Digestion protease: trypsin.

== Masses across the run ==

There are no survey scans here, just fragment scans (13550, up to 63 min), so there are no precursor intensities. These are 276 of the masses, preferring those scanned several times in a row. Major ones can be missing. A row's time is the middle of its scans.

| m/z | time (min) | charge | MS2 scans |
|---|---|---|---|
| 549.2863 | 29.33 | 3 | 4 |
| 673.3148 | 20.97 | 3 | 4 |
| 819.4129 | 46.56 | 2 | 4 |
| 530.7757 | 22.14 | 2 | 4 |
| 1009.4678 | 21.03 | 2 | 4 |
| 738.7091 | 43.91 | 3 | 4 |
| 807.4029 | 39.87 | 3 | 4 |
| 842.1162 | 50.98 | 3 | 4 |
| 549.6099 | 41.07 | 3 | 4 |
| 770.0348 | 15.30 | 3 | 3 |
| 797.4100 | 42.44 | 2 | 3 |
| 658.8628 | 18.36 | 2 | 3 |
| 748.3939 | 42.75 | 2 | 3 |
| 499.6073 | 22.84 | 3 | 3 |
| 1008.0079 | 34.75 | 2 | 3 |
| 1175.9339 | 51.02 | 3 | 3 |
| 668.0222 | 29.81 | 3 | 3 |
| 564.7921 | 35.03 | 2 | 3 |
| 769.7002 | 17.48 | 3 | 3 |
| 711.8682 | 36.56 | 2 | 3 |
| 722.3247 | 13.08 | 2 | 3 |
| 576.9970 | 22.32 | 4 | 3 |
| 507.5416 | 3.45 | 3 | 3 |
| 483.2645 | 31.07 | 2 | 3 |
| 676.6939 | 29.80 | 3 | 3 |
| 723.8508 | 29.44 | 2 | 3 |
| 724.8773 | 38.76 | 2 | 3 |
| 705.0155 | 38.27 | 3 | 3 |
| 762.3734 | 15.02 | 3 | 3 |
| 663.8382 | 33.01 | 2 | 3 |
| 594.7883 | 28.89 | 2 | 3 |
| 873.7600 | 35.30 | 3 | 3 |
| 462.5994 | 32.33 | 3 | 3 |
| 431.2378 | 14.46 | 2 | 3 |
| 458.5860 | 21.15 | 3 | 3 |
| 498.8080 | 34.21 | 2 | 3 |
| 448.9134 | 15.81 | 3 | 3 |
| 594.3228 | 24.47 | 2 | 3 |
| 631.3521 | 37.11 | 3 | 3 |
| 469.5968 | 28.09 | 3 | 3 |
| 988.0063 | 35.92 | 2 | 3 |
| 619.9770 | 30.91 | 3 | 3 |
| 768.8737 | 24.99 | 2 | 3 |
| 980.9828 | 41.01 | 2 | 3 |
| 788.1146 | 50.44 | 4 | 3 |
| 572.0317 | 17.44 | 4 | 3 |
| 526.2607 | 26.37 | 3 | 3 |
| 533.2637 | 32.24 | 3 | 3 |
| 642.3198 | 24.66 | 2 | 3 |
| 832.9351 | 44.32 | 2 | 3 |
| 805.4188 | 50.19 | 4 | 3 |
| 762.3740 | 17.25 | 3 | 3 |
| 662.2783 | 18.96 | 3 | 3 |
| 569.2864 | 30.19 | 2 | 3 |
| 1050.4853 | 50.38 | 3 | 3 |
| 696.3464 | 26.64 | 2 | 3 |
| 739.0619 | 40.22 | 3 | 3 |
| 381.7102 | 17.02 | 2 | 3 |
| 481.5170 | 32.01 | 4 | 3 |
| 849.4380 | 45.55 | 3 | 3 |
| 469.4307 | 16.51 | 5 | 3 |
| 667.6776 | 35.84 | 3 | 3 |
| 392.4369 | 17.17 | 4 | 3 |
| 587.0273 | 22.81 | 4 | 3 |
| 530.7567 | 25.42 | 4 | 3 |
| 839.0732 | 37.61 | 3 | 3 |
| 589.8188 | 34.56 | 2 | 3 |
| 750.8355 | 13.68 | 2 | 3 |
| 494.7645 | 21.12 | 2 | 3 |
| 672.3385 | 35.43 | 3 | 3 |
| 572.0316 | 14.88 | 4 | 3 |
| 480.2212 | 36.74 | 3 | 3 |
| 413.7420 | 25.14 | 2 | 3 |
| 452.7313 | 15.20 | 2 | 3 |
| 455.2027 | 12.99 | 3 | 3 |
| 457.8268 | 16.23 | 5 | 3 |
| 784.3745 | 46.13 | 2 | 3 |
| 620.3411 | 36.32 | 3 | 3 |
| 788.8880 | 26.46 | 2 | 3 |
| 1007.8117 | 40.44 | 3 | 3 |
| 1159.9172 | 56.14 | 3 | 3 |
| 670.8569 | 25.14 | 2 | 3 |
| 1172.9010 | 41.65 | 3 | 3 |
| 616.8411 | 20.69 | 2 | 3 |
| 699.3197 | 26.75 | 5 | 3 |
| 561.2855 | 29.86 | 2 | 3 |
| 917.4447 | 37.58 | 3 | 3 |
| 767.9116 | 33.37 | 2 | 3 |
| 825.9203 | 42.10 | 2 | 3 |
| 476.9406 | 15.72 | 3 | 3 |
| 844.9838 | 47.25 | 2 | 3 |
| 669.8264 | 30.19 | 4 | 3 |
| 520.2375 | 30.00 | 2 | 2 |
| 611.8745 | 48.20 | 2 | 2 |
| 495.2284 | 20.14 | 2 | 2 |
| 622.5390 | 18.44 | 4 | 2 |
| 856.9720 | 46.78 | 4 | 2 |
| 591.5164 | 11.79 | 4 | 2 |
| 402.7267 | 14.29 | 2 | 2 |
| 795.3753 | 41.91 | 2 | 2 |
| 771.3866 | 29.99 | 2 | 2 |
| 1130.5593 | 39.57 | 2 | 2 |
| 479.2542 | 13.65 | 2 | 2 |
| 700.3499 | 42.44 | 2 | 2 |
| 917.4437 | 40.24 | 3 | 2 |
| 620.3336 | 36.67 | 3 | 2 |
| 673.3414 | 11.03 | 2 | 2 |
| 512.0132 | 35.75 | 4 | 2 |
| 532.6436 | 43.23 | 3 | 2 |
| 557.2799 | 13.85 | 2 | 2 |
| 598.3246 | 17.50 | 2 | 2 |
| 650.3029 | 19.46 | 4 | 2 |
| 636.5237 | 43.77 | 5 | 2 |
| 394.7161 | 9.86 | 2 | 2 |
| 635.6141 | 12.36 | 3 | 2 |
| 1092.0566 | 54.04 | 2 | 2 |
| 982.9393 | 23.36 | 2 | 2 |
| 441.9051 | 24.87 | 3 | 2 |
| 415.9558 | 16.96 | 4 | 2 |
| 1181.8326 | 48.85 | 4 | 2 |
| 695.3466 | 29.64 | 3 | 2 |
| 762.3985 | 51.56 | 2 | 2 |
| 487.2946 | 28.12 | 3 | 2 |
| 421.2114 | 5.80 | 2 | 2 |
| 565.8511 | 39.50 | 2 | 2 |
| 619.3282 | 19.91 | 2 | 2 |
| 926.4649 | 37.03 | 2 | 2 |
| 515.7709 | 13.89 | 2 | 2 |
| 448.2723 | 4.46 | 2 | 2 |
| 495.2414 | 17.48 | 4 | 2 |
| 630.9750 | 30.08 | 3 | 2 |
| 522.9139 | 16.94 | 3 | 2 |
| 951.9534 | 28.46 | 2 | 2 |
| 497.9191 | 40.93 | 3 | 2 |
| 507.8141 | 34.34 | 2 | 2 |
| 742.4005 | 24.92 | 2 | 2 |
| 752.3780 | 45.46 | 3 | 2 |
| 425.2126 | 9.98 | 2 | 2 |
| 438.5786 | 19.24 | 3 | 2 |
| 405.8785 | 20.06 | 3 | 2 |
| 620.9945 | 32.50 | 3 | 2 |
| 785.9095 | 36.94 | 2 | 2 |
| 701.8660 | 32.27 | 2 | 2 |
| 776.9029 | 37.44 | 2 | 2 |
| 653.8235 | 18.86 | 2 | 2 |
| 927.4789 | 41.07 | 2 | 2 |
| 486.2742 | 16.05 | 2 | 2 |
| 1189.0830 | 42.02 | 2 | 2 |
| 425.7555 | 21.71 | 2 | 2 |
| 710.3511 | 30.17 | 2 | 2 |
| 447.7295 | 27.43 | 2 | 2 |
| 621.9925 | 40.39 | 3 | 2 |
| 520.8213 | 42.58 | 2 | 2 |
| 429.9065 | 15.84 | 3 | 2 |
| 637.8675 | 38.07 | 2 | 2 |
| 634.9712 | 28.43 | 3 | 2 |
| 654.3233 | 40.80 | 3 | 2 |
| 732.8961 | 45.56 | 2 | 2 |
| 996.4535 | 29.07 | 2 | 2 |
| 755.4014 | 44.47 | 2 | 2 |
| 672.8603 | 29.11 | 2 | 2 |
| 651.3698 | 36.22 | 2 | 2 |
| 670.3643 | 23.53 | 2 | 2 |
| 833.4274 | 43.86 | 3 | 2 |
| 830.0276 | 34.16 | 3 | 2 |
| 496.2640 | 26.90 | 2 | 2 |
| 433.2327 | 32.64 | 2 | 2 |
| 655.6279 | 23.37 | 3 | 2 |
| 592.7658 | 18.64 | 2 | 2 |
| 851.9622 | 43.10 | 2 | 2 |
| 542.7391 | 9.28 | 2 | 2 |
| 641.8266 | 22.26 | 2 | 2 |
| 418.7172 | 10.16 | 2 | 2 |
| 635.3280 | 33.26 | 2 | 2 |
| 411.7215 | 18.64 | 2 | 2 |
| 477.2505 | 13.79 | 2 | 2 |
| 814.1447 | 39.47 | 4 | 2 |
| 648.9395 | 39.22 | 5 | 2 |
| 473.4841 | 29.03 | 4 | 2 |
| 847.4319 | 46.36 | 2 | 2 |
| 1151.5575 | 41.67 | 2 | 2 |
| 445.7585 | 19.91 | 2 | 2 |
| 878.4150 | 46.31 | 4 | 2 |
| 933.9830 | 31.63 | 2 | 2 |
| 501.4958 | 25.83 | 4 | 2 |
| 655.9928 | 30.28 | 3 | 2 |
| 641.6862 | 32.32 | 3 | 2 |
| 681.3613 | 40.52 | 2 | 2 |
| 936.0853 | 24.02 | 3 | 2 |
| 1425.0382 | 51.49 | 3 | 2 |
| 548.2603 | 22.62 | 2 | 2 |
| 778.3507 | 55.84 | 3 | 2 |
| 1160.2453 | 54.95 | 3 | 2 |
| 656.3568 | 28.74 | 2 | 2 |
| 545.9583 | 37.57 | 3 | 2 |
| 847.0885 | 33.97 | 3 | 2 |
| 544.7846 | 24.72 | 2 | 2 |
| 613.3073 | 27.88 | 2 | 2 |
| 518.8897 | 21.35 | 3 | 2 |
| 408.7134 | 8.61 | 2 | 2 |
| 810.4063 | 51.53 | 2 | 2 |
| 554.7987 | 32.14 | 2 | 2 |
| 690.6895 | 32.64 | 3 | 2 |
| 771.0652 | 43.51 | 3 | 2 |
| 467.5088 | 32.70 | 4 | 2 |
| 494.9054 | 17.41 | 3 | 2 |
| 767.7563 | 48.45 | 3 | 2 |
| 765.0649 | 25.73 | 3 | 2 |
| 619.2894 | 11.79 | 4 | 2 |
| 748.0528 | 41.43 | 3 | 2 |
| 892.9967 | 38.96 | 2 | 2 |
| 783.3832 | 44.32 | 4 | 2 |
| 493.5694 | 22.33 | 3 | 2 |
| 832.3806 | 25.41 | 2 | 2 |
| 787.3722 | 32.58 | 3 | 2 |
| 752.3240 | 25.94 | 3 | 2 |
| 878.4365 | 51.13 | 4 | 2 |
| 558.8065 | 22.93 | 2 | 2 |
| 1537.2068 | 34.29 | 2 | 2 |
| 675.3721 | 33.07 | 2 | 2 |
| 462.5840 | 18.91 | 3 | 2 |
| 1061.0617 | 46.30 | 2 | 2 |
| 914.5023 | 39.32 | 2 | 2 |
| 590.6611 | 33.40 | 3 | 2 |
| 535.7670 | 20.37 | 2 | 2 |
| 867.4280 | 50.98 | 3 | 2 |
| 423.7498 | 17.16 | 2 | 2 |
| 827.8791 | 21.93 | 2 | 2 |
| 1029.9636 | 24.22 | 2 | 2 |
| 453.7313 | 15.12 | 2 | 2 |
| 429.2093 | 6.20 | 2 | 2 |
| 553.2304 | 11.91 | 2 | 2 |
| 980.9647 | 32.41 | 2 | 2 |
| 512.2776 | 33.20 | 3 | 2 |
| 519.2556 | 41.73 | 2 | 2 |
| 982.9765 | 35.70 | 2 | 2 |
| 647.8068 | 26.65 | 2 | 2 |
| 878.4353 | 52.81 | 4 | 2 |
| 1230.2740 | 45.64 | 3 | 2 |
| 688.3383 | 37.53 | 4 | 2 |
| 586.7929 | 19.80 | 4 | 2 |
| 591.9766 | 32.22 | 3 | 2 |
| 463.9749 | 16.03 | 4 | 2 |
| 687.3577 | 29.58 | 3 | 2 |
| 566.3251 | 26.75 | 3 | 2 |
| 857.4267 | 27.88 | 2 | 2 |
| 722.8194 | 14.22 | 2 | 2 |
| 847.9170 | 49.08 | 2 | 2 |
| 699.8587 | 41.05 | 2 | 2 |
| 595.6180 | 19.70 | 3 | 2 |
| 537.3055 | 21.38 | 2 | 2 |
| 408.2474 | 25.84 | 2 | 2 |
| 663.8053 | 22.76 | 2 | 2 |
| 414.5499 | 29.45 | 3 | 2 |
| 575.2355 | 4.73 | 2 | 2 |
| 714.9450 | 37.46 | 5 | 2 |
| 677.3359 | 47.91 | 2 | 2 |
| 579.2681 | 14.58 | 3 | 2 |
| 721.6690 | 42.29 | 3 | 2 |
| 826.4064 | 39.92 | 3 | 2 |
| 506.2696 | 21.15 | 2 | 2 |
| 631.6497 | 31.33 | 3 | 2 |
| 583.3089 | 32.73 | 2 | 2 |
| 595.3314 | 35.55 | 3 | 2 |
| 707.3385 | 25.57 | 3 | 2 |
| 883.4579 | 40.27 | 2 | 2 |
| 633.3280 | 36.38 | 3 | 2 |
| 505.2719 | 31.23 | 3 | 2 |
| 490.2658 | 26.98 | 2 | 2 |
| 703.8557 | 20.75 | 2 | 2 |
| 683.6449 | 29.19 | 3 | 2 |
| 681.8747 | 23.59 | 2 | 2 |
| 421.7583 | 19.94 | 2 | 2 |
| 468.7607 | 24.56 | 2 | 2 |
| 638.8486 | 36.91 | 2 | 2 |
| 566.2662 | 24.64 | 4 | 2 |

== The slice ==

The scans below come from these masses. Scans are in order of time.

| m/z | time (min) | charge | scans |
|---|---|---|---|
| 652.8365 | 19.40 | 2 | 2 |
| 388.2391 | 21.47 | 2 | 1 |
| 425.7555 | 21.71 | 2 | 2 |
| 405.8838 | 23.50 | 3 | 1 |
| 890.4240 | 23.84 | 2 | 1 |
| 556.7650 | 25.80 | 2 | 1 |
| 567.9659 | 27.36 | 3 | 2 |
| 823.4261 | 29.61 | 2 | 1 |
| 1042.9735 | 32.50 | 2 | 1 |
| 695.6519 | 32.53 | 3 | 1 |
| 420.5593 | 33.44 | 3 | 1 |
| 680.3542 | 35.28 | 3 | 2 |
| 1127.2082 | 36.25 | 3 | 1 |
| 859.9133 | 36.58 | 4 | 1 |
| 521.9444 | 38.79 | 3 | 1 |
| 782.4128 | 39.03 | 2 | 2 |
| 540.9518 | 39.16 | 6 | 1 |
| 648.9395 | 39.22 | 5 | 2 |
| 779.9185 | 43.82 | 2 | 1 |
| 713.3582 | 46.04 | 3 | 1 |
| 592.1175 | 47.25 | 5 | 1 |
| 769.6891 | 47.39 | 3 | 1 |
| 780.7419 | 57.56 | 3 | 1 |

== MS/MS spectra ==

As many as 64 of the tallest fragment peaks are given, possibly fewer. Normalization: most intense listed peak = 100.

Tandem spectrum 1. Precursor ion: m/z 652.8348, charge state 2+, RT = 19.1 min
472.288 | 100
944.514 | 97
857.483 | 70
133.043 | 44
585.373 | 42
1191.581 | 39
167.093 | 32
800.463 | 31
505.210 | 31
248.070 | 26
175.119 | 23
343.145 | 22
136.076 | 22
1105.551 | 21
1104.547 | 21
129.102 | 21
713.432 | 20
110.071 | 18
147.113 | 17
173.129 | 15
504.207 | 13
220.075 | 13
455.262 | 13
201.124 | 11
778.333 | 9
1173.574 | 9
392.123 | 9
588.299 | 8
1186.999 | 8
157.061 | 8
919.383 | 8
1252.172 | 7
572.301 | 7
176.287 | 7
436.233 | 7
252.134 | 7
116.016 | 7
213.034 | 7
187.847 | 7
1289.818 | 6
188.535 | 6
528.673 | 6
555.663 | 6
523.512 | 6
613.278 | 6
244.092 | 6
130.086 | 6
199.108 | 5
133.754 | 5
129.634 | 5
First choice: ISC(+57.02)SGSQLPTVR
Confidence: 99%
Annotation:
175.119  y1
472.288  y4
585.373  y5
713.432  y6
800.463  y7
857.483  y8
944.514  y9
1104.547  y10
1191.581  y11
201.124  b2
505.210  b5
455.262  y4-NH3
1173.574  y11-H2O
343.145  b3-H2O
173.129  a2
199.108  PT internal
220.075  SC(+57.02)-CO internal
248.070  SC(+57.02) internal
392.123  SC(+57.02)SG internal
133.043  C(cam) immonium
1105.551  y10 M+1

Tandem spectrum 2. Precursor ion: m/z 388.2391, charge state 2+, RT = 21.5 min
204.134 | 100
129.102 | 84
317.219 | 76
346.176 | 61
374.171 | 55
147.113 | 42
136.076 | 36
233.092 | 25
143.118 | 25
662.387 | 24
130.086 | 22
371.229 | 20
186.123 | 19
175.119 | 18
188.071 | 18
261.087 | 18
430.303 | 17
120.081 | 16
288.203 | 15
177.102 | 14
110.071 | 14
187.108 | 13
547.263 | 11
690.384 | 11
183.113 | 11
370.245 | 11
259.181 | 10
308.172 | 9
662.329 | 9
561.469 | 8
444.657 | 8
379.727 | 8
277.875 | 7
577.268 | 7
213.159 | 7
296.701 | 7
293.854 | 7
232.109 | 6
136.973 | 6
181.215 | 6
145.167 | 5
First choice: IS(-18.01)YIIGK
Confidence: 45%
Other contenders: LS(-18.01)YIIGK (45%)
Annotation (first sequence):
147.113  y1
204.134  y2
317.219  y3
430.303  y4
662.387  y6
183.113  b2
346.176  b3
129.102  y1-H2O
130.086  y1-NH3
186.123  y2-H2O
187.108  y2-NH3
379.727  precursor-NH3²⁺
233.092  S(-18.01)Y internal
136.076  Y immonium

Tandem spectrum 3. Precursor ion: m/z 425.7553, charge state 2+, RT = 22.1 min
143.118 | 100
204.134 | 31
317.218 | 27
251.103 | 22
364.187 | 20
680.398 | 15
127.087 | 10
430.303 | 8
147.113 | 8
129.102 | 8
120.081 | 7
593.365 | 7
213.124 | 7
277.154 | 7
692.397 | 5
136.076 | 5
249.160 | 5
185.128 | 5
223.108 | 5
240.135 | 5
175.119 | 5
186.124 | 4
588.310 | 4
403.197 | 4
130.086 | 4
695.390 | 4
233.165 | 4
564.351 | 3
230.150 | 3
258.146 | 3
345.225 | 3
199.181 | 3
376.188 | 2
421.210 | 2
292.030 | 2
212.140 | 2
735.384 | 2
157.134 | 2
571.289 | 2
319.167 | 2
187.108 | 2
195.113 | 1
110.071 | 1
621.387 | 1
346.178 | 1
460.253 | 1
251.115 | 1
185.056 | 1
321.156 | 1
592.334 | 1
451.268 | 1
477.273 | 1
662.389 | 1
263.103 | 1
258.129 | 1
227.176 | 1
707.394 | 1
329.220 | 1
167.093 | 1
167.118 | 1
First choice: (+57.02)-ISYIIGK
Confidence: 45%
Other contenders: (+57.02)-LSYIIGK (45%)
Annotation (first sequence):
147.113  y1
204.134  y2
317.218  y3
430.303  y4
593.365  y5
680.398  y6
258.146  b2
421.210  b3
129.102  y1-H2O
130.086  y1-NH3
186.124  y2-H2O
187.108  y2-NH3
662.389  y6-H2O
240.135  b2-H2O
403.197  b3-H2O
143.118  a1
230.150  a2
199.181  II-CO internal
223.108  SY-CO internal
227.176  II internal
249.160  YI-CO internal
251.103  SY internal
277.154  YI internal
346.178  SYI-H2O internal
364.187  SYI internal
477.273  SYII internal
136.076  Y immonium

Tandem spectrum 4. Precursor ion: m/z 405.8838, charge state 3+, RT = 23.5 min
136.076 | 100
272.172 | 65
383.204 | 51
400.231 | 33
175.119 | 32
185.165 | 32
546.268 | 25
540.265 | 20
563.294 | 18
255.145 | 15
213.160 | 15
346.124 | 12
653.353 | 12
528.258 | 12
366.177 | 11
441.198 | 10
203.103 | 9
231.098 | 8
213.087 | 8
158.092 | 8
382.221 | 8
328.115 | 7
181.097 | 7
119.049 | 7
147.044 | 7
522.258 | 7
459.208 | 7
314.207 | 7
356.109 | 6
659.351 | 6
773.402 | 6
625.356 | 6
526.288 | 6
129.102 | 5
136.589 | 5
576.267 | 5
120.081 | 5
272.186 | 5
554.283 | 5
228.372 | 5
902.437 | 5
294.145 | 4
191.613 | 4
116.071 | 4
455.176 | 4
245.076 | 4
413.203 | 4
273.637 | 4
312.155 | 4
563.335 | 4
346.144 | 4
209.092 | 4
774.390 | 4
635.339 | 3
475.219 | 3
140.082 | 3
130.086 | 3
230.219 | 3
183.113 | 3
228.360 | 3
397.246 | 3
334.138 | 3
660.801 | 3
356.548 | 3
First choice: VLTED(-18.01)IYQPR
Confidence: 60%
Other contenders: VLTE(-18.01)DIYQPR (25%)
Annotation (first sequence):
175.119  y1
272.172  y2
136.589  y2²⁺
400.231  y3
563.294  y4
773.402  y6
902.437  y7
213.160  b2
314.207  b3
540.265  b5
653.353  b6
158.092  y1-NH3
255.145  y2-NH3
382.221  y3-H2O
383.204  y3-NH3
546.268  y4-NH3
273.637  y4-NH3²⁺
659.351  y5-NH3
522.258  b5-H2O
635.339  b6-H2O
185.165  a2
625.356  a6
203.103  TE-CO internal
213.087  TE-H2O internal
231.098  TE internal
328.115  TED(-18.01) internal
441.198  LTED(-18.01) internal
136.076  Y immonium

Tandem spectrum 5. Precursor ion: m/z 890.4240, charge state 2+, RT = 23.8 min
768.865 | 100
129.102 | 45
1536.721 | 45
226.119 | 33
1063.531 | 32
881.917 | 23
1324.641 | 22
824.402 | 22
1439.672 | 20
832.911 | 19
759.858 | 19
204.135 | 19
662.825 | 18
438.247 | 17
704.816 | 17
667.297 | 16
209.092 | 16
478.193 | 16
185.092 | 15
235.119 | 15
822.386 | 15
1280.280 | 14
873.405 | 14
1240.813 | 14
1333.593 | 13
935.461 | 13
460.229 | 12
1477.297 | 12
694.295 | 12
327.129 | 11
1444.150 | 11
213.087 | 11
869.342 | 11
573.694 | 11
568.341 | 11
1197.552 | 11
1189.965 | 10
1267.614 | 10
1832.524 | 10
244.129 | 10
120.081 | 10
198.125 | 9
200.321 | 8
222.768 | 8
First choice: unidentified

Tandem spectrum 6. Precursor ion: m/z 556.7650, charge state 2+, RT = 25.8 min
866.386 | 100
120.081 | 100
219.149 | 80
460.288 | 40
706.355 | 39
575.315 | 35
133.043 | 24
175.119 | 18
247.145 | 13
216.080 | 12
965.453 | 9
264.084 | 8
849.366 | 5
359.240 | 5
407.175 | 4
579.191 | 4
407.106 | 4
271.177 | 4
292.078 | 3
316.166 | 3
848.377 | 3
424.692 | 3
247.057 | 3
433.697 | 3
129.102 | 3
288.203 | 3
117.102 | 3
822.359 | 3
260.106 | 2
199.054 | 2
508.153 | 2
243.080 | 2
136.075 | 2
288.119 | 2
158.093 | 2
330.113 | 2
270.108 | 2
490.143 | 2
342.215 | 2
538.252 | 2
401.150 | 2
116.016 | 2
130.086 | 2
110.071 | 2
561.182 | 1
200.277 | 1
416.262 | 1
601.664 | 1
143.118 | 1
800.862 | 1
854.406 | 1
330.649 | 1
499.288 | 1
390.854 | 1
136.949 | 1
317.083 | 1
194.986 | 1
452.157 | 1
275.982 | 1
First choice: FVC(+57.02)MDTALR
Confidence: 99%
Annotation:
175.119  y1
288.203  y2
359.240  y3
460.288  y4
575.315  y5
706.355  y6
866.386  y7
433.697  y7²⁺
965.453  y8
247.145  b2
407.175  b3
158.093  y1-NH3
271.177  y2-NH3
342.215  y3-NH3
848.377  y7-H2O
849.366  y7-NH3
424.692  y7-H2O²⁺
219.149  a2
260.106  VC(+57.02) internal
264.084  C(+57.02)M-CO internal
270.108  DTA-H2O internal
288.119  DTA internal
292.078  C(+57.02)M internal
407.106  C(+57.02)MD internal
508.153  C(+57.02)MDT internal
120.081  F immonium
133.043  C(cam) immonium

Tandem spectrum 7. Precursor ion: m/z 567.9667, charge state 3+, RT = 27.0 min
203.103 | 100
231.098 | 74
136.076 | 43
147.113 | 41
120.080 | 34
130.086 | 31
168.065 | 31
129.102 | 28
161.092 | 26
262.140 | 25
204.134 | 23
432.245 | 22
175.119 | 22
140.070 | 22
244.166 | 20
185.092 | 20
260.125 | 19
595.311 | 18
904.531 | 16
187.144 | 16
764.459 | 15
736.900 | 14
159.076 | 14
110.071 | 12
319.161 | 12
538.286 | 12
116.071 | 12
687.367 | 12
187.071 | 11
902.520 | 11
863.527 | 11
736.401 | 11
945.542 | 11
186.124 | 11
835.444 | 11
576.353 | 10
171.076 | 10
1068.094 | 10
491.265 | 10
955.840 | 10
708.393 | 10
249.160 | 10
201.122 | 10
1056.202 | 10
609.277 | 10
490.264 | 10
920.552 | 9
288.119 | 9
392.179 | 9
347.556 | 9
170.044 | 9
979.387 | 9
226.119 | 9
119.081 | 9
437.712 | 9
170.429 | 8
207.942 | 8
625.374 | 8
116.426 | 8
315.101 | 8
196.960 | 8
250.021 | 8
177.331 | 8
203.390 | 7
First choice: TEVSNNHVLIYLD(+57.02)K
Confidence: 65%
Annotation:
147.113  y1
319.161  y2
432.245  y3
595.311  y4
708.393  y5
920.552  y7
736.401  y12²⁺
491.265  y12³⁺
231.098  b2
129.102  y1-H2O
130.086  y1-NH3
203.103  a2
110.071  H immonium
136.076  Y immonium
736.900  y12²⁺ M+1

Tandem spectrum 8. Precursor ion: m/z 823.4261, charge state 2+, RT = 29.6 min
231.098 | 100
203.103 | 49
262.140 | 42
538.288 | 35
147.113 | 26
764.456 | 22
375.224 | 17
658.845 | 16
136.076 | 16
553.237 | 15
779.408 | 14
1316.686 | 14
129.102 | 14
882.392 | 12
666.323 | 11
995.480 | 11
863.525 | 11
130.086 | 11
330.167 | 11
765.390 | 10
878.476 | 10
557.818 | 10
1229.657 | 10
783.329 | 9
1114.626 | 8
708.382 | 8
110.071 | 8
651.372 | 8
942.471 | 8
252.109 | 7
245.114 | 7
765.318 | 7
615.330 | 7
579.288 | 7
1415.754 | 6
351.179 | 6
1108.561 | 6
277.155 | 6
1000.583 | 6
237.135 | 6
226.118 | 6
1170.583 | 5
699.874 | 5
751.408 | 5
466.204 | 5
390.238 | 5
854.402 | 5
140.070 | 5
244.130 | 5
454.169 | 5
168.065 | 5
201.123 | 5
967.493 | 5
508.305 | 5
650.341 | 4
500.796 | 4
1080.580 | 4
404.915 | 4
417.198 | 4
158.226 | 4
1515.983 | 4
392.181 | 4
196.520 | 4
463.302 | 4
First choice: TEVSN(+0.98)NHVLIYLDK
Confidence: 98%
Annotation:
147.113  y1
262.140  y2
375.224  y3
538.288  y4
651.372  y5
764.456  y6
863.525  y7
1000.583  y8
500.796  y8²⁺
1114.626  y9
557.818  y9²⁺
1229.657  y10
615.330  y10²⁺
1316.686  y11
658.845  y11²⁺
1415.754  y12
708.382  y12²⁺
231.098  b2
330.167  b3
417.198  b4
783.329  b7
882.392  b8
995.480  b9
1108.561  b10
129.102  y1-H2O
130.086  y1-NH3
244.130  y2-H2O
245.114  y2-NH3
699.874  y12-NH3²⁺
765.318  b7-H2O
203.103  a2
854.402  a8
237.135  HV internal
252.109  NH internal
277.155  IY internal
351.179  NHV internal
390.238  LIY internal
392.181  YLD internal
454.169  SN(+0.98)NH internal
463.302  HVLI internal
466.204  N(+0.98)NHV internal
110.071  H immonium
136.076  Y immonium

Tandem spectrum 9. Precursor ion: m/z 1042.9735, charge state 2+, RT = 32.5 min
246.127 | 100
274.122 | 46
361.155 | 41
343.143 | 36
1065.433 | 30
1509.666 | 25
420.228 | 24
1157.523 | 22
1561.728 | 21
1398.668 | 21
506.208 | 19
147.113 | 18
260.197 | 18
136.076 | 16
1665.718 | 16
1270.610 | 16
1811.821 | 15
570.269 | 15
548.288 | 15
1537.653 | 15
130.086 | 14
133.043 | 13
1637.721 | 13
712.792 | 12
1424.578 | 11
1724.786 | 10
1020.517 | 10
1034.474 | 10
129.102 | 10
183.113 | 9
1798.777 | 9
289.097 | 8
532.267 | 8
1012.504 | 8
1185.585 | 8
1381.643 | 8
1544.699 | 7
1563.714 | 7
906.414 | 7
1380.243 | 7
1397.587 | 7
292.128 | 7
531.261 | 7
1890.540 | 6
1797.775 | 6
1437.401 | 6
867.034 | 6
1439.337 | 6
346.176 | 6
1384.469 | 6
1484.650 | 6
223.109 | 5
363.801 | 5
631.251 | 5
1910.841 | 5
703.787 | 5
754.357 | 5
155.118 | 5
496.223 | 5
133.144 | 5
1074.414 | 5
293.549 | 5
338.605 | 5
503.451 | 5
First choice: C(+57.02)LSYYQLDGSNTIQC(+57.02)IK, carrying a sodium ion in place of a proton (+21.982 Da) at an undetermined site
Confidence: 90%
Annotation:
147.113  y1
260.197  y2
420.228  y3
548.288  y4
1020.517  y9
1157.523  y10
1270.610  y11
1398.668  y12
1561.728  y13
1724.786  y14
1811.821  y15
906.414  y15²⁺
274.122  b2
361.155  b3
1065.433  b8
1424.578  b12
1537.653  b13
1665.718  b14
129.102  y1-H2O
130.086  y1-NH3
531.261  y4-NH3
1381.643  y12-NH3
1544.699  y13-NH3
343.143  b3-H2O
506.208  b4-H2O
133.043  a1
246.127  a2
1509.666  a13
1637.721  a14
289.097  QC(+57.02) internal
292.128  YQ internal
136.076  Y immonium

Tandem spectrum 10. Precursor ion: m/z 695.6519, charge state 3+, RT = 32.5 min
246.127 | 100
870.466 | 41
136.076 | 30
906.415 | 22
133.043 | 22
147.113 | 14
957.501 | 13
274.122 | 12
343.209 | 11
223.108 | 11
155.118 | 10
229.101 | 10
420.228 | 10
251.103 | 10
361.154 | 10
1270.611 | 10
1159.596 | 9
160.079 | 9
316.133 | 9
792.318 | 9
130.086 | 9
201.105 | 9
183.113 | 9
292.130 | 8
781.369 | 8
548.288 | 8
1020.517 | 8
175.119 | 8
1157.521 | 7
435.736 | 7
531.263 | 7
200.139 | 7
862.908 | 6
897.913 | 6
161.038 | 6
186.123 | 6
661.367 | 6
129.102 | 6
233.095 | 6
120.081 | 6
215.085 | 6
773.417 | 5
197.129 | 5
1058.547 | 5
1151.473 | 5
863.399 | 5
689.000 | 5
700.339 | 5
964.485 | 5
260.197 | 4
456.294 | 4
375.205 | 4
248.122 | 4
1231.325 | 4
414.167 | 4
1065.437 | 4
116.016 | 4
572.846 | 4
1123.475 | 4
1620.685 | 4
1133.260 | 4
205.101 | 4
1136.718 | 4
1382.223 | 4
The same neutral mass as scan 9, at another charge and at about the same time. The peaks in common include scan 9's y1, y2, y3, y4, y9, y10, y11 and y15²⁺.
First choice: C(+57.02)LSYYQLDGSNTIQC(+57.02)IK with a sodium ion in place of a proton (+21.982 Da); the site is not settled
Confidence: 90%
Annotation:
147.113  y1
260.197  y2
420.228  y3
548.288  y4
661.367  y5
1020.517  y9
1157.521  y10
1270.611  y11
781.369  y13²⁺
862.908  y14²⁺
906.415  y15²⁺
274.122  b2
361.154  b3
1065.437  b8
129.102  y1-H2O
130.086  y1-NH3
531.263  y4-NH3
897.913  y15-NH3²⁺
133.043  a1
246.127  a2
223.108  SY-CO internal
251.103  SY internal
292.130  YQ internal
414.167  SYY internal
136.076  Y immonium

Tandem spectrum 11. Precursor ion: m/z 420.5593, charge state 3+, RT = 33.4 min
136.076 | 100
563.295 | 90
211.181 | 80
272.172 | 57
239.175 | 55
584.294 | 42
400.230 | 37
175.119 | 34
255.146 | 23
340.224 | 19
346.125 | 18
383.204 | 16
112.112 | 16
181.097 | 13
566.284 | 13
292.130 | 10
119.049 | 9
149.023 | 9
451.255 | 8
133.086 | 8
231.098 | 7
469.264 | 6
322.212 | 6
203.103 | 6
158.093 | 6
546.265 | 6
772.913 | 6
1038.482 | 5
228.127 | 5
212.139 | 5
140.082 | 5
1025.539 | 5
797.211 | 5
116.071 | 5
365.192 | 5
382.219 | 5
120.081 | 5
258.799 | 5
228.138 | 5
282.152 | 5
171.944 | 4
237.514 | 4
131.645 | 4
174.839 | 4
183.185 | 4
First choice: (+26.02)-VLTEDIYQPR
Confidence: 85%
Annotation:
175.119  y1
272.172  y2
400.230  y3
563.295  y4
282.152  y4²⁺
239.175  b2
340.224  b3
469.264  b4
584.294  b5
158.093  y1-NH3
255.146  y2-NH3
382.219  y3-H2O
383.204  y3-NH3
546.265  y4-NH3
322.212  b3-H2O
451.255  b4-H2O
566.284  b5-H2O
211.181  a2
203.103  TE-CO internal
231.098  TE internal
292.130  YQ internal
346.125  TED internal
136.076  Y immonium

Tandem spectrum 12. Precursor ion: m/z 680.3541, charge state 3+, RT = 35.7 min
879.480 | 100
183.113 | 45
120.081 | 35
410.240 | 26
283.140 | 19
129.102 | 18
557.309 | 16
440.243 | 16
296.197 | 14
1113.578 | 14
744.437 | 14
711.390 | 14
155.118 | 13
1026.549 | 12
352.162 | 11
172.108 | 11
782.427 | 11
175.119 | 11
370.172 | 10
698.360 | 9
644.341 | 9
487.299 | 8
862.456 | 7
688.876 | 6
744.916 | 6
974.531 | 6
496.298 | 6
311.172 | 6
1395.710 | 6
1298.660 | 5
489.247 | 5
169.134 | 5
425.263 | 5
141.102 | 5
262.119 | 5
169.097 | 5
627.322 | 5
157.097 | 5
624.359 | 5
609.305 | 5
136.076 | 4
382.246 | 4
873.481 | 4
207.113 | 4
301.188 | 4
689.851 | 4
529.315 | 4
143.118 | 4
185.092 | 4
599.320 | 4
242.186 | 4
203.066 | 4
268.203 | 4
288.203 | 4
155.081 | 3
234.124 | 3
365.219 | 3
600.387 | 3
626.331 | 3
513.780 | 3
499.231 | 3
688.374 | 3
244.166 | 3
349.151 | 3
First choice: (+26.02)-VGLNFSPGQSFPASQAHLR
Confidence: 90%
Annotation:
175.119  y1
288.203  y2
425.263  y3
496.298  y4
624.359  y5
711.390  y6
782.427  y7
879.480  y8
440.243  y8²⁺
1026.549  y9
513.780  y9²⁺
1113.578  y10
1298.660  y12
1395.710  y13
698.360  y13²⁺
183.113  b2
296.197  b3
410.240  b4
557.309  b5
644.341  b6
862.456  y8-NH3
689.851  y13-NH3²⁺
626.331  b6-H2O
155.118  a2
268.203  a3
382.246  a4
529.315  a5
141.102  PA-CO internal
155.081  PG internal
157.097  SP-CO internal
169.097  PA internal
185.092  SP internal
234.124  NF-CO internal
262.119  NF internal
283.140  PGQ internal
349.151  NFS internal
370.172  SPGQ internal
120.081  F immonium

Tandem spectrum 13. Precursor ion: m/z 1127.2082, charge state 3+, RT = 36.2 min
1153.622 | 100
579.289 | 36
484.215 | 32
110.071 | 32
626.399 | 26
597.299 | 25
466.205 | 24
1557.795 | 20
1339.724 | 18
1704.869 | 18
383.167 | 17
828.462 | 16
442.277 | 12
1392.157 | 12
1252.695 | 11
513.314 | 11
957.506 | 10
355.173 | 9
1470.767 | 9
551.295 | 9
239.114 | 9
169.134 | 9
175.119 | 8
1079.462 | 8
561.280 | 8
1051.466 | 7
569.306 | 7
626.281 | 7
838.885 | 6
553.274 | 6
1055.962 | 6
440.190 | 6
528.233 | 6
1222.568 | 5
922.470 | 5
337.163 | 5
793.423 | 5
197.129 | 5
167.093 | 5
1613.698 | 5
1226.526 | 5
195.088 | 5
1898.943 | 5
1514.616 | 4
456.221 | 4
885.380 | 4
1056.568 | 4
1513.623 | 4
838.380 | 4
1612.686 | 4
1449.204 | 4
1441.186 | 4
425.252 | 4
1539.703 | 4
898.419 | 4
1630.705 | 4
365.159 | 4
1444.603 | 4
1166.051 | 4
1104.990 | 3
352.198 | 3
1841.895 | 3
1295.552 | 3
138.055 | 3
First choice: SGTHTLPVEQGDMQGHFSMSVPVESDIAPVAR
Confidence: 99%
Annotation:
175.119  y1
442.277  y4
513.314  y5
626.399  y6
828.462  y8
957.506  y9
1056.568  y10
1153.622  y11
1252.695  y12
1339.724  y13
1470.767  y14
1557.795  y15
1704.869  y16
1898.943  y18
1392.157  y26²⁺
383.167  b4
484.215  b5
597.299  b6
793.423  b8
922.470  b9
1222.568  b12
838.380  b16²⁺
425.252  y4-NH3
365.159  b4-H2O
466.205  b5-H2O
579.289  b6-H2O
1055.962  b20-NH3²⁺
1104.990  b21-H2O²⁺
355.173  a4
456.221  a5
569.306  a6
167.093  GH-CO internal
169.134  PV-CO internal
195.088  GH internal
197.129  PV internal
239.114  TH internal
352.198  HTL internal
528.233  PVESD internal
626.281  PVEQGD internal
110.071  H immonium
838.885  b16²⁺ M+1

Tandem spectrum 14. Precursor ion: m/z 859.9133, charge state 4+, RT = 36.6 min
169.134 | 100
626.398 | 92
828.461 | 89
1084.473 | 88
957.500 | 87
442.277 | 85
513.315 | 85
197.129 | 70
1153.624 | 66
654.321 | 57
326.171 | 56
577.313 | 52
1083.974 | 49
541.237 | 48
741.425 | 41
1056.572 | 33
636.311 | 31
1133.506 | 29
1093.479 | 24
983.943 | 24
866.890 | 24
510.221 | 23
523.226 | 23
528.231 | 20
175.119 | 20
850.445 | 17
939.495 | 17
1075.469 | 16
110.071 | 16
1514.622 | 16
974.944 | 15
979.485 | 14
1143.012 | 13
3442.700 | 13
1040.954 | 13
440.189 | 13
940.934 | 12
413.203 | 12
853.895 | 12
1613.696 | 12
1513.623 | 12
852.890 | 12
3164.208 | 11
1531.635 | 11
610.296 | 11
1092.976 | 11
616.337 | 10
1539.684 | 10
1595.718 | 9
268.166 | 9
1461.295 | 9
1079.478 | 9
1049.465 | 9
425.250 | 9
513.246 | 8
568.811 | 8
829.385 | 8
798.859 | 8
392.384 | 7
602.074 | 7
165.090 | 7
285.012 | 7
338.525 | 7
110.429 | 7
First choice: (+57.02)-SGTHTLPVEQGDMQGHFSMSVPVESDIAPVAR
Confidence: 50%
Other contenders: SGTH(+57.02)TLPVEQGDMQGHFSMSVPVESDIAPVAR (20%)
Annotation (first sequence):
175.119  y1
442.277  y4
513.315  y5
626.398  y6
741.425  y7
828.461  y8
957.500  y9
1056.572  y10
1153.624  y11
577.313  y11²⁺
440.189  b4
541.237  b5
654.321  b6
850.445  b8
979.485  b9
1595.718  b15
866.890  b16²⁺
983.943  b18²⁺
1049.465  b19²⁺
1092.976  b20²⁺
425.250  y4-NH3
939.495  y9-H2O
523.226  b5-H2O
636.311  b6-H2O
974.944  b18-H2O²⁺
1040.954  b19-NH3²⁺
1083.974  b20-H2O²⁺
1084.473  b20-NH3²⁺
1133.506  b21-H2O²⁺
513.246  a5
169.134  PV-CO internal
197.129  PV internal
268.166  APV internal
326.171  PVE internal
413.203  PVES internal
528.231  PVESD internal
110.071  H immonium
1093.479  b20²⁺ M+1

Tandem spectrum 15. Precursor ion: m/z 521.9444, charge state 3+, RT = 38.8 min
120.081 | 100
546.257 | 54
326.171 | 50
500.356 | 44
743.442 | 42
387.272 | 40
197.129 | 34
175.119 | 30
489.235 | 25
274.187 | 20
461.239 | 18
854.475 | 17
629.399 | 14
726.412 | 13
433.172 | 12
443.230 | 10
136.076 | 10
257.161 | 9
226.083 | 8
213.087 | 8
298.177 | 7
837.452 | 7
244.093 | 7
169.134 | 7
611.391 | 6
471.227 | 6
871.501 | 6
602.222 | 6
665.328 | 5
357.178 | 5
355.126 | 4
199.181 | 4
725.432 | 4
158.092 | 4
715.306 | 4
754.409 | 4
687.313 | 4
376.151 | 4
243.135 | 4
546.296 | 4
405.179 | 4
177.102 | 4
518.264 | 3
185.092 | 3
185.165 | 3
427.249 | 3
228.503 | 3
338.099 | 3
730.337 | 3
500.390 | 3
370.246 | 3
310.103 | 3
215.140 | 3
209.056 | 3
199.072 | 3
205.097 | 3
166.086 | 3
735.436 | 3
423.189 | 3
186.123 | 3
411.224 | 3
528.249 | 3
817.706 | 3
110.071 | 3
First choice: (+26.02)-LGEYGFQNELIVR
Confidence: 90%
Annotation:
175.119  y1
274.187  y2
387.272  y3
500.356  y4
629.399  y5
743.442  y6
871.501  y7
197.129  b2
326.171  b3
489.235  b4
546.257  b5
158.092  y1-NH3
257.161  y2-NH3
370.246  y3-NH3
611.391  y5-H2O
725.432  y6-H2O
726.412  y6-NH3
854.475  y7-NH3
427.249  y7-H2O²⁺
471.227  b4-H2O
528.249  b5-H2O
169.134  a2
298.177  a3
461.239  a4
518.264  a5
177.102  GF-CO internal
205.097  GF internal
215.140  EL-CO internal
226.083  NE-H2O internal
243.135  EL internal
244.093  NE internal
357.178  NEL internal
120.081  F immonium
136.076  Y immonium

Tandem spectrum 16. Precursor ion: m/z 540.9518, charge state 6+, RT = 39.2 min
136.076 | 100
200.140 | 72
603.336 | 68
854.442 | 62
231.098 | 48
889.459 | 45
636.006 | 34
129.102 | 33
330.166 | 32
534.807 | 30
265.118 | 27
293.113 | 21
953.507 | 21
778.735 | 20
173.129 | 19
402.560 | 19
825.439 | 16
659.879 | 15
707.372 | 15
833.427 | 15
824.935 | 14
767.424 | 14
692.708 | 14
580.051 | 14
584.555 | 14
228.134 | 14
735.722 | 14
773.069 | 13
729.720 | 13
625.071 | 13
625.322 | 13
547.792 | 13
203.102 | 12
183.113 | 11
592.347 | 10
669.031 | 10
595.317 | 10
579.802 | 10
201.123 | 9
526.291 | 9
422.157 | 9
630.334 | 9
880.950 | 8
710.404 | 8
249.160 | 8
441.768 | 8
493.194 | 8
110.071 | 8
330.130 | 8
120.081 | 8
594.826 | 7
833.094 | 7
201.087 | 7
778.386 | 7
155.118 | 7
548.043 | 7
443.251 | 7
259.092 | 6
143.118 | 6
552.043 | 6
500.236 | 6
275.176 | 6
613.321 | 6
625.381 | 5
First choice: TEVLTSLYEEAVKEDNTIHWTRPQKPR
Confidence: 99%
Annotation:
625.381  y5
441.768  y7²⁺
534.807  y8²⁺
603.336  y9²⁺
402.560  y9³⁺
659.879  y10²⁺
710.404  y11²⁺
767.424  y12²⁺
824.935  y13²⁺
889.459  y14²⁺
953.507  y15²⁺
636.006  y15³⁺
669.031  y16³⁺
692.708  y17³⁺
735.722  y18³⁺
778.735  y19³⁺
833.094  y20³⁺
231.098  b2
330.166  b3
443.251  b4
594.826  y9-NH3²⁺
880.950  y14-NH3²⁺
526.291  b5-H2O
613.321  b6-H2O
203.102  a2
173.129  SL-CO internal
183.113  SL-H2O internal
201.087  EA internal
201.123  SL internal
259.092  EE internal
265.118  YE-CO internal
293.113  YE internal
330.130  EEA internal
422.157  YEE internal
493.194  YEEA internal
110.071  H immonium
136.076  Y immonium
825.439  y13²⁺ M+1
833.427  y20³⁺ M+1

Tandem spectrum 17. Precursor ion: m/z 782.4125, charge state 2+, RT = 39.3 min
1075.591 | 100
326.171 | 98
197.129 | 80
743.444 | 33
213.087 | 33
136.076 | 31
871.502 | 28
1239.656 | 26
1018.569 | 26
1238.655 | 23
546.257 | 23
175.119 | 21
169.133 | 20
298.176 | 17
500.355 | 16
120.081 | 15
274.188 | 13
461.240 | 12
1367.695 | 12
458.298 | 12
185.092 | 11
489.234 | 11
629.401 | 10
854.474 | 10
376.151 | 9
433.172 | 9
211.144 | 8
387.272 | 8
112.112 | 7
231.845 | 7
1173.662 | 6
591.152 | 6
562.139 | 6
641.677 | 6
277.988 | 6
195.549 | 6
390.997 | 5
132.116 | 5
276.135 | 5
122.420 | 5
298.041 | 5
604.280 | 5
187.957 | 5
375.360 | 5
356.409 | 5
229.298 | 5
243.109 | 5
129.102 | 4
Same neutral mass as scan 15, in a different charge state and at about the same time. Shared peaks include scan 15's b5, y1, y2, y3, y4, y5, y6 and y7.
First choice: (+26.02)-LGEYGFQNELIVR
Confidence: 90%
Annotation:
175.119  y1
274.188  y2
387.272  y3
500.355  y4
629.401  y5
743.444  y6
871.502  y7
1018.569  y8
1075.591  y9
1238.655  y10
1367.695  y11
197.129  b2
326.171  b3
489.234  b4
546.257  b5
854.474  y7-NH3
112.112  a1
169.133  a2
298.176  a3
461.240  a4
243.109  QN internal
276.135  FQ internal
120.081  F immonium
136.076  Y immonium
1239.656  y10 M+1

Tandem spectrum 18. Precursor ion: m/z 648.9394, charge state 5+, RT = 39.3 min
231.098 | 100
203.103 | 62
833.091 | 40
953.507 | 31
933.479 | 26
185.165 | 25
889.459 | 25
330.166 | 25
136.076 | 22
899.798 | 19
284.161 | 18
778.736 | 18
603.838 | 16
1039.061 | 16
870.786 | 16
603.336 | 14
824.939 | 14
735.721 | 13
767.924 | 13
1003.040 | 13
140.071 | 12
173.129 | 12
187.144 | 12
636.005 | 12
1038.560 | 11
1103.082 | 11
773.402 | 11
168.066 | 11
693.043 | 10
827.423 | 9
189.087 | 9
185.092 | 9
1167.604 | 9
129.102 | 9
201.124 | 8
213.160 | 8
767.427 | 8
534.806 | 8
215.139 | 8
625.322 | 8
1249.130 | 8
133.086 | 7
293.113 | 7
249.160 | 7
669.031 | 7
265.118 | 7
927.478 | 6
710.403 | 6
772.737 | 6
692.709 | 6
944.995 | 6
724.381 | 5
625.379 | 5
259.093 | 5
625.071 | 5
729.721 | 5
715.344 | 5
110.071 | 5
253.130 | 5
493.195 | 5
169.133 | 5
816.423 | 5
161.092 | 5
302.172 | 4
The same neutral mass as scan 16, in a different charge state and at about the same time. Recurring here: scan 16's y14²⁺, y15²⁺, y15³⁺, y16³⁺, y17³⁺, y18³⁺, y19³⁺ and y20³⁺.
First choice: TEVLTSLYEEAVKEDNTIHWTRPQKPR
Confidence: 99%
Annotation:
625.379  y5
534.806  y8²⁺
603.336  y9²⁺
710.403  y11²⁺
767.427  y12²⁺
824.939  y13²⁺
889.459  y14²⁺
953.507  y15²⁺
636.005  y15³⁺
1003.040  y16²⁺
669.031  y16³⁺
1038.560  y17²⁺
692.709  y17³⁺
1103.082  y18²⁺
735.721  y18³⁺
1167.604  y19²⁺
778.736  y19³⁺
1249.130  y20²⁺
833.091  y20³⁺
870.786  y21³⁺
899.798  y22³⁺
933.479  y23³⁺
231.098  b2
330.166  b3
816.423  y13-NH3²⁺
944.995  y15-NH3²⁺
203.103  a2
302.172  a3
161.092  TS-CO internal
173.129  SL-CO internal
185.165  VL-CO internal
187.144  LT-CO internal
189.087  TS internal
201.124  SL internal
213.160  VL internal
215.139  LT internal
259.093  EE internal
265.118  YE-CO internal
293.113  YE internal
493.195  YEEA internal
110.071  H immonium
136.076  Y immonium
603.838  y9²⁺ M+1
693.043  y17³⁺ M+1
767.924  y12²⁺ M+1
1039.061  y17²⁺ M+1

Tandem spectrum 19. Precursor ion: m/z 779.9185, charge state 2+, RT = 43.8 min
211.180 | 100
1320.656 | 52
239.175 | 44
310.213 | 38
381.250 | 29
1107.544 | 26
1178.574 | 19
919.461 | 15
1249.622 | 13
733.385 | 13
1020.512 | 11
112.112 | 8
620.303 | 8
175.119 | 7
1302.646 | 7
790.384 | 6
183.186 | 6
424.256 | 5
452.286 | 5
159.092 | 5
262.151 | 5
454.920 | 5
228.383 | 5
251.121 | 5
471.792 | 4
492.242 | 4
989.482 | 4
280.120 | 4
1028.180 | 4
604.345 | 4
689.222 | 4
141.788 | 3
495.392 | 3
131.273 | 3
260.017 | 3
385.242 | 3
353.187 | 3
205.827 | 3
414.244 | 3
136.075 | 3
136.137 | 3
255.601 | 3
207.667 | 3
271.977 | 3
First choice: (+26.02)-LVAAASTWLQETSR
Confidence: 85%
Annotation:
175.119  y1
262.151  y2
492.242  y4
620.303  y5
733.385  y6
919.461  y7
1020.512  y8
1107.544  y9
1178.574  y10
1249.622  y11
1320.656  y12
239.175  b2
310.213  b3
381.250  b4
452.286  b5
1302.646  y12-H2O
112.112  a1
211.180  a2
159.092  W immonium

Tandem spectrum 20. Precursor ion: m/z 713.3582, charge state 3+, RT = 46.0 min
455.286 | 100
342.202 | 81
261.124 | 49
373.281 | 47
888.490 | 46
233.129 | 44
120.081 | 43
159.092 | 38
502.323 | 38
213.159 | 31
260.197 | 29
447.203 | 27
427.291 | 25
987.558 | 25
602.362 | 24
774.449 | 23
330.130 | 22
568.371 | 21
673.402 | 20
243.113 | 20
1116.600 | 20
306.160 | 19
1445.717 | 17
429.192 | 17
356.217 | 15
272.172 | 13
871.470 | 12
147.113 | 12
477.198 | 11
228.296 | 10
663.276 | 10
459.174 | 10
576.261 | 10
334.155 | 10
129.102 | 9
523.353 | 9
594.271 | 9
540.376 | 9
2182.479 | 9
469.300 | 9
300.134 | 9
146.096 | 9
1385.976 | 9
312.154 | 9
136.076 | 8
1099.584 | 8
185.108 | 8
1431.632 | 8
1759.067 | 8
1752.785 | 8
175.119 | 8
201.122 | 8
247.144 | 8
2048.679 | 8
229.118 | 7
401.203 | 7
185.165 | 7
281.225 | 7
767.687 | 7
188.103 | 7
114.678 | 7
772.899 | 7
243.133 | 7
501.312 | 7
First choice: (+26.02)-FSWFVDDVEVNTATTKPR
Confidence: 85%
Annotation:
175.119  y1
272.172  y2
501.312  y4
602.362  y5
673.402  y6
774.449  y7
888.490  y8
987.558  y9
1116.600  y10
1445.717  y13
772.899  y14²⁺
261.124  b2
447.203  b3
594.271  b4
871.470  y8-NH3
1099.584  y10-NH3
243.113  b2-H2O
429.192  b3-H2O
576.261  b4-H2O
146.096  a1
233.129  a2
201.122  VE-CO internal
229.118  VE internal
247.144  FV internal
306.160  WF-CO internal
330.130  VDD internal
334.155  WF internal
459.174  DDVE internal
477.198  FVDD internal
120.081  F immonium
159.092  W immonium

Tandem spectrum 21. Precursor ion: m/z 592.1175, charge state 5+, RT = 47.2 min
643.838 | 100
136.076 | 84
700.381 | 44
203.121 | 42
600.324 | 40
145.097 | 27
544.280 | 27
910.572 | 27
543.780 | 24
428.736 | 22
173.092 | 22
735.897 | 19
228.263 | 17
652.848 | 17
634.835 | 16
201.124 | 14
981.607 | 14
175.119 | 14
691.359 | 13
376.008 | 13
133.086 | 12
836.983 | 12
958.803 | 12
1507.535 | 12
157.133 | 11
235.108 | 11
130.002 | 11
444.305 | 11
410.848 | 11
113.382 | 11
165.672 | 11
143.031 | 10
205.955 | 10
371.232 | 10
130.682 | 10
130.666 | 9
First choice: ATSGLLGAHASAITAYALSLTEAPEDLRR at M+1
Confidence: 90%
Annotation:
175.119  y1
444.305  y3
428.736  y7²⁺
543.780  y9²⁺
643.838  y11²⁺
700.381  y12²⁺
735.897  y13²⁺
173.092  b2
634.835  y11-H2O²⁺
652.848  b15-H2O²⁺
145.097  a2
201.124  LS internal
235.108  AY internal
136.076  Y immonium
544.280  y9²⁺ M+1

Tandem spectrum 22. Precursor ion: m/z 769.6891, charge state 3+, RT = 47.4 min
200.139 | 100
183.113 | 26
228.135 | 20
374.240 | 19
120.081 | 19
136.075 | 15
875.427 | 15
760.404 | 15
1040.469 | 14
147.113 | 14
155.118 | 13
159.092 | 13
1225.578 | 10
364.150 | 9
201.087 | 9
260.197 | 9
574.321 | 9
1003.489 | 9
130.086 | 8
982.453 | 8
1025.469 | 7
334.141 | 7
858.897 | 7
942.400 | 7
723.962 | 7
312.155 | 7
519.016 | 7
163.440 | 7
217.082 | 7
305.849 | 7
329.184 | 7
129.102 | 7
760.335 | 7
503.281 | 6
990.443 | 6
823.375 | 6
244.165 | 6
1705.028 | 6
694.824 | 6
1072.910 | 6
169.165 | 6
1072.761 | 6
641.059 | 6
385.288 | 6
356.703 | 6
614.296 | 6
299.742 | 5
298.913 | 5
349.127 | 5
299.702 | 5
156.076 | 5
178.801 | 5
First choice: NLTDFAEQYSIQDWAENLK and a sodium ion in place of a proton (+21.982 Da), position not fixed by the fragments
Confidence: 90%
Annotation:
147.113  y1
260.197  y2
374.240  y3
503.281  y4
574.321  y5
760.404  y6
1025.469  y8
1225.578  y10
694.824  y11²⁺
823.375  y13²⁺
858.897  y14²⁺
1040.469  y17²⁺
228.135  b2
329.184  b3
129.102  y1-H2O
130.086  y1-NH3
312.155  b3-NH3
200.139  a2
201.087  AE internal
217.082  TD internal
334.141  DFA internal
364.150  TDF internal
120.081  F immonium
136.075  Y immonium
159.092  W immonium

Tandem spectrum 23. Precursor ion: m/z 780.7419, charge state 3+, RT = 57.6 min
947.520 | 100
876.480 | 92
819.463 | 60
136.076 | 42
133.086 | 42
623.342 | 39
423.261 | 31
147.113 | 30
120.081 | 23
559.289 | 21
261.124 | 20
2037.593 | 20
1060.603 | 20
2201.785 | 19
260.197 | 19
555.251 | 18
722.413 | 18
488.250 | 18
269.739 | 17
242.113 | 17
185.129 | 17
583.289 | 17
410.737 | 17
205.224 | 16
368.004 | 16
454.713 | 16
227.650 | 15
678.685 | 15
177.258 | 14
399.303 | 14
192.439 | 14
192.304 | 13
First choice: GTTPYVQAFDSLLAGPVAEYLK
Confidence: 90%
Annotation:
147.113  y1
260.197  y2
423.261  y3
623.342  y5
722.413  y6
819.463  y7
876.480  y8
947.520  y9
1060.603  y10
242.113  b3-H2O
185.129  LA internal
261.124  PY internal
488.250  PYVQ internal
559.289  PYVQA internal
120.081  F immonium
136.076  Y immonium

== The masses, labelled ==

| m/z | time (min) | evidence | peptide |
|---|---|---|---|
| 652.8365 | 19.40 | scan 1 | ISC(+57.02)SGSQLPTVR |
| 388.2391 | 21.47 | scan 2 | IS(-18.01)YIIGK (I or L uncertain) |
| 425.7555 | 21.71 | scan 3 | (+57.02)-ISYIIGK (I or L uncertain) |
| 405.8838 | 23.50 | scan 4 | VLTED(-18.01)IYQPR (site uncertain) |
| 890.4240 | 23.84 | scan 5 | unassigned |
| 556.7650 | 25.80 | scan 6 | FVC(+57.02)MDTALR |
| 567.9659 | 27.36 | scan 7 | TEVSNNHVLIYLD(+57.02)K (uncertain) |
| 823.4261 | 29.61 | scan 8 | TEVSN(+0.98)NHVLIYLDK |
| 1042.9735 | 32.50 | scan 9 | C(+57.02)LSYYQLDGSNTIQC(+57.02)IK, carrying a sodium ion in place of a proton (+21.982 Da) at an undetermined site |
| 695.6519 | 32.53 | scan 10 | C(+57.02)LSYYQLDGSNTIQC(+57.02)IK with a sodium ion in place of a proton (+21.982 Da); the site is not settled |
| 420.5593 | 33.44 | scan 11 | (+26.02)-VLTEDIYQPR |
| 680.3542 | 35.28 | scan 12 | (+26.02)-VGLNFSPGQSFPASQAHLR |
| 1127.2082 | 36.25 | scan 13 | SGTHTLPVEQGDMQGHFSMSVPVESDIAPVAR |
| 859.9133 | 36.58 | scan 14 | (+57.02)-SGTHTLPVEQGDMQGHFSMSVPVESDIAPVAR (only a guess) |
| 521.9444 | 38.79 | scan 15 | (+26.02)-LGEYGFQNELIVR |
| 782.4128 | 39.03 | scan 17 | (+26.02)-LGEYGFQNELIVR |
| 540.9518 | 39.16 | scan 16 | TEVLTSLYEEAVKEDNTIHWTRPQKPR |
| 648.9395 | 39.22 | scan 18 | TEVLTSLYEEAVKEDNTIHWTRPQKPR |
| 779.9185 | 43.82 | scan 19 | (+26.02)-LVAAASTWLQETSR |
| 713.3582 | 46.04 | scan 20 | (+26.02)-FSWFVDDVEVNTATTKPR |
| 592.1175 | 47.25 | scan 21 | ATSGLLGAHASAITAYALSLTEAPEDLRR at M+1 |
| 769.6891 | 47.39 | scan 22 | NLTDFAEQYSIQDWAENLK plus a sodium ion in place of a proton (+21.982 Da), site not determined |
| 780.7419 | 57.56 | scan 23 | GTTPYVQAFDSLLAGPVAEYLK |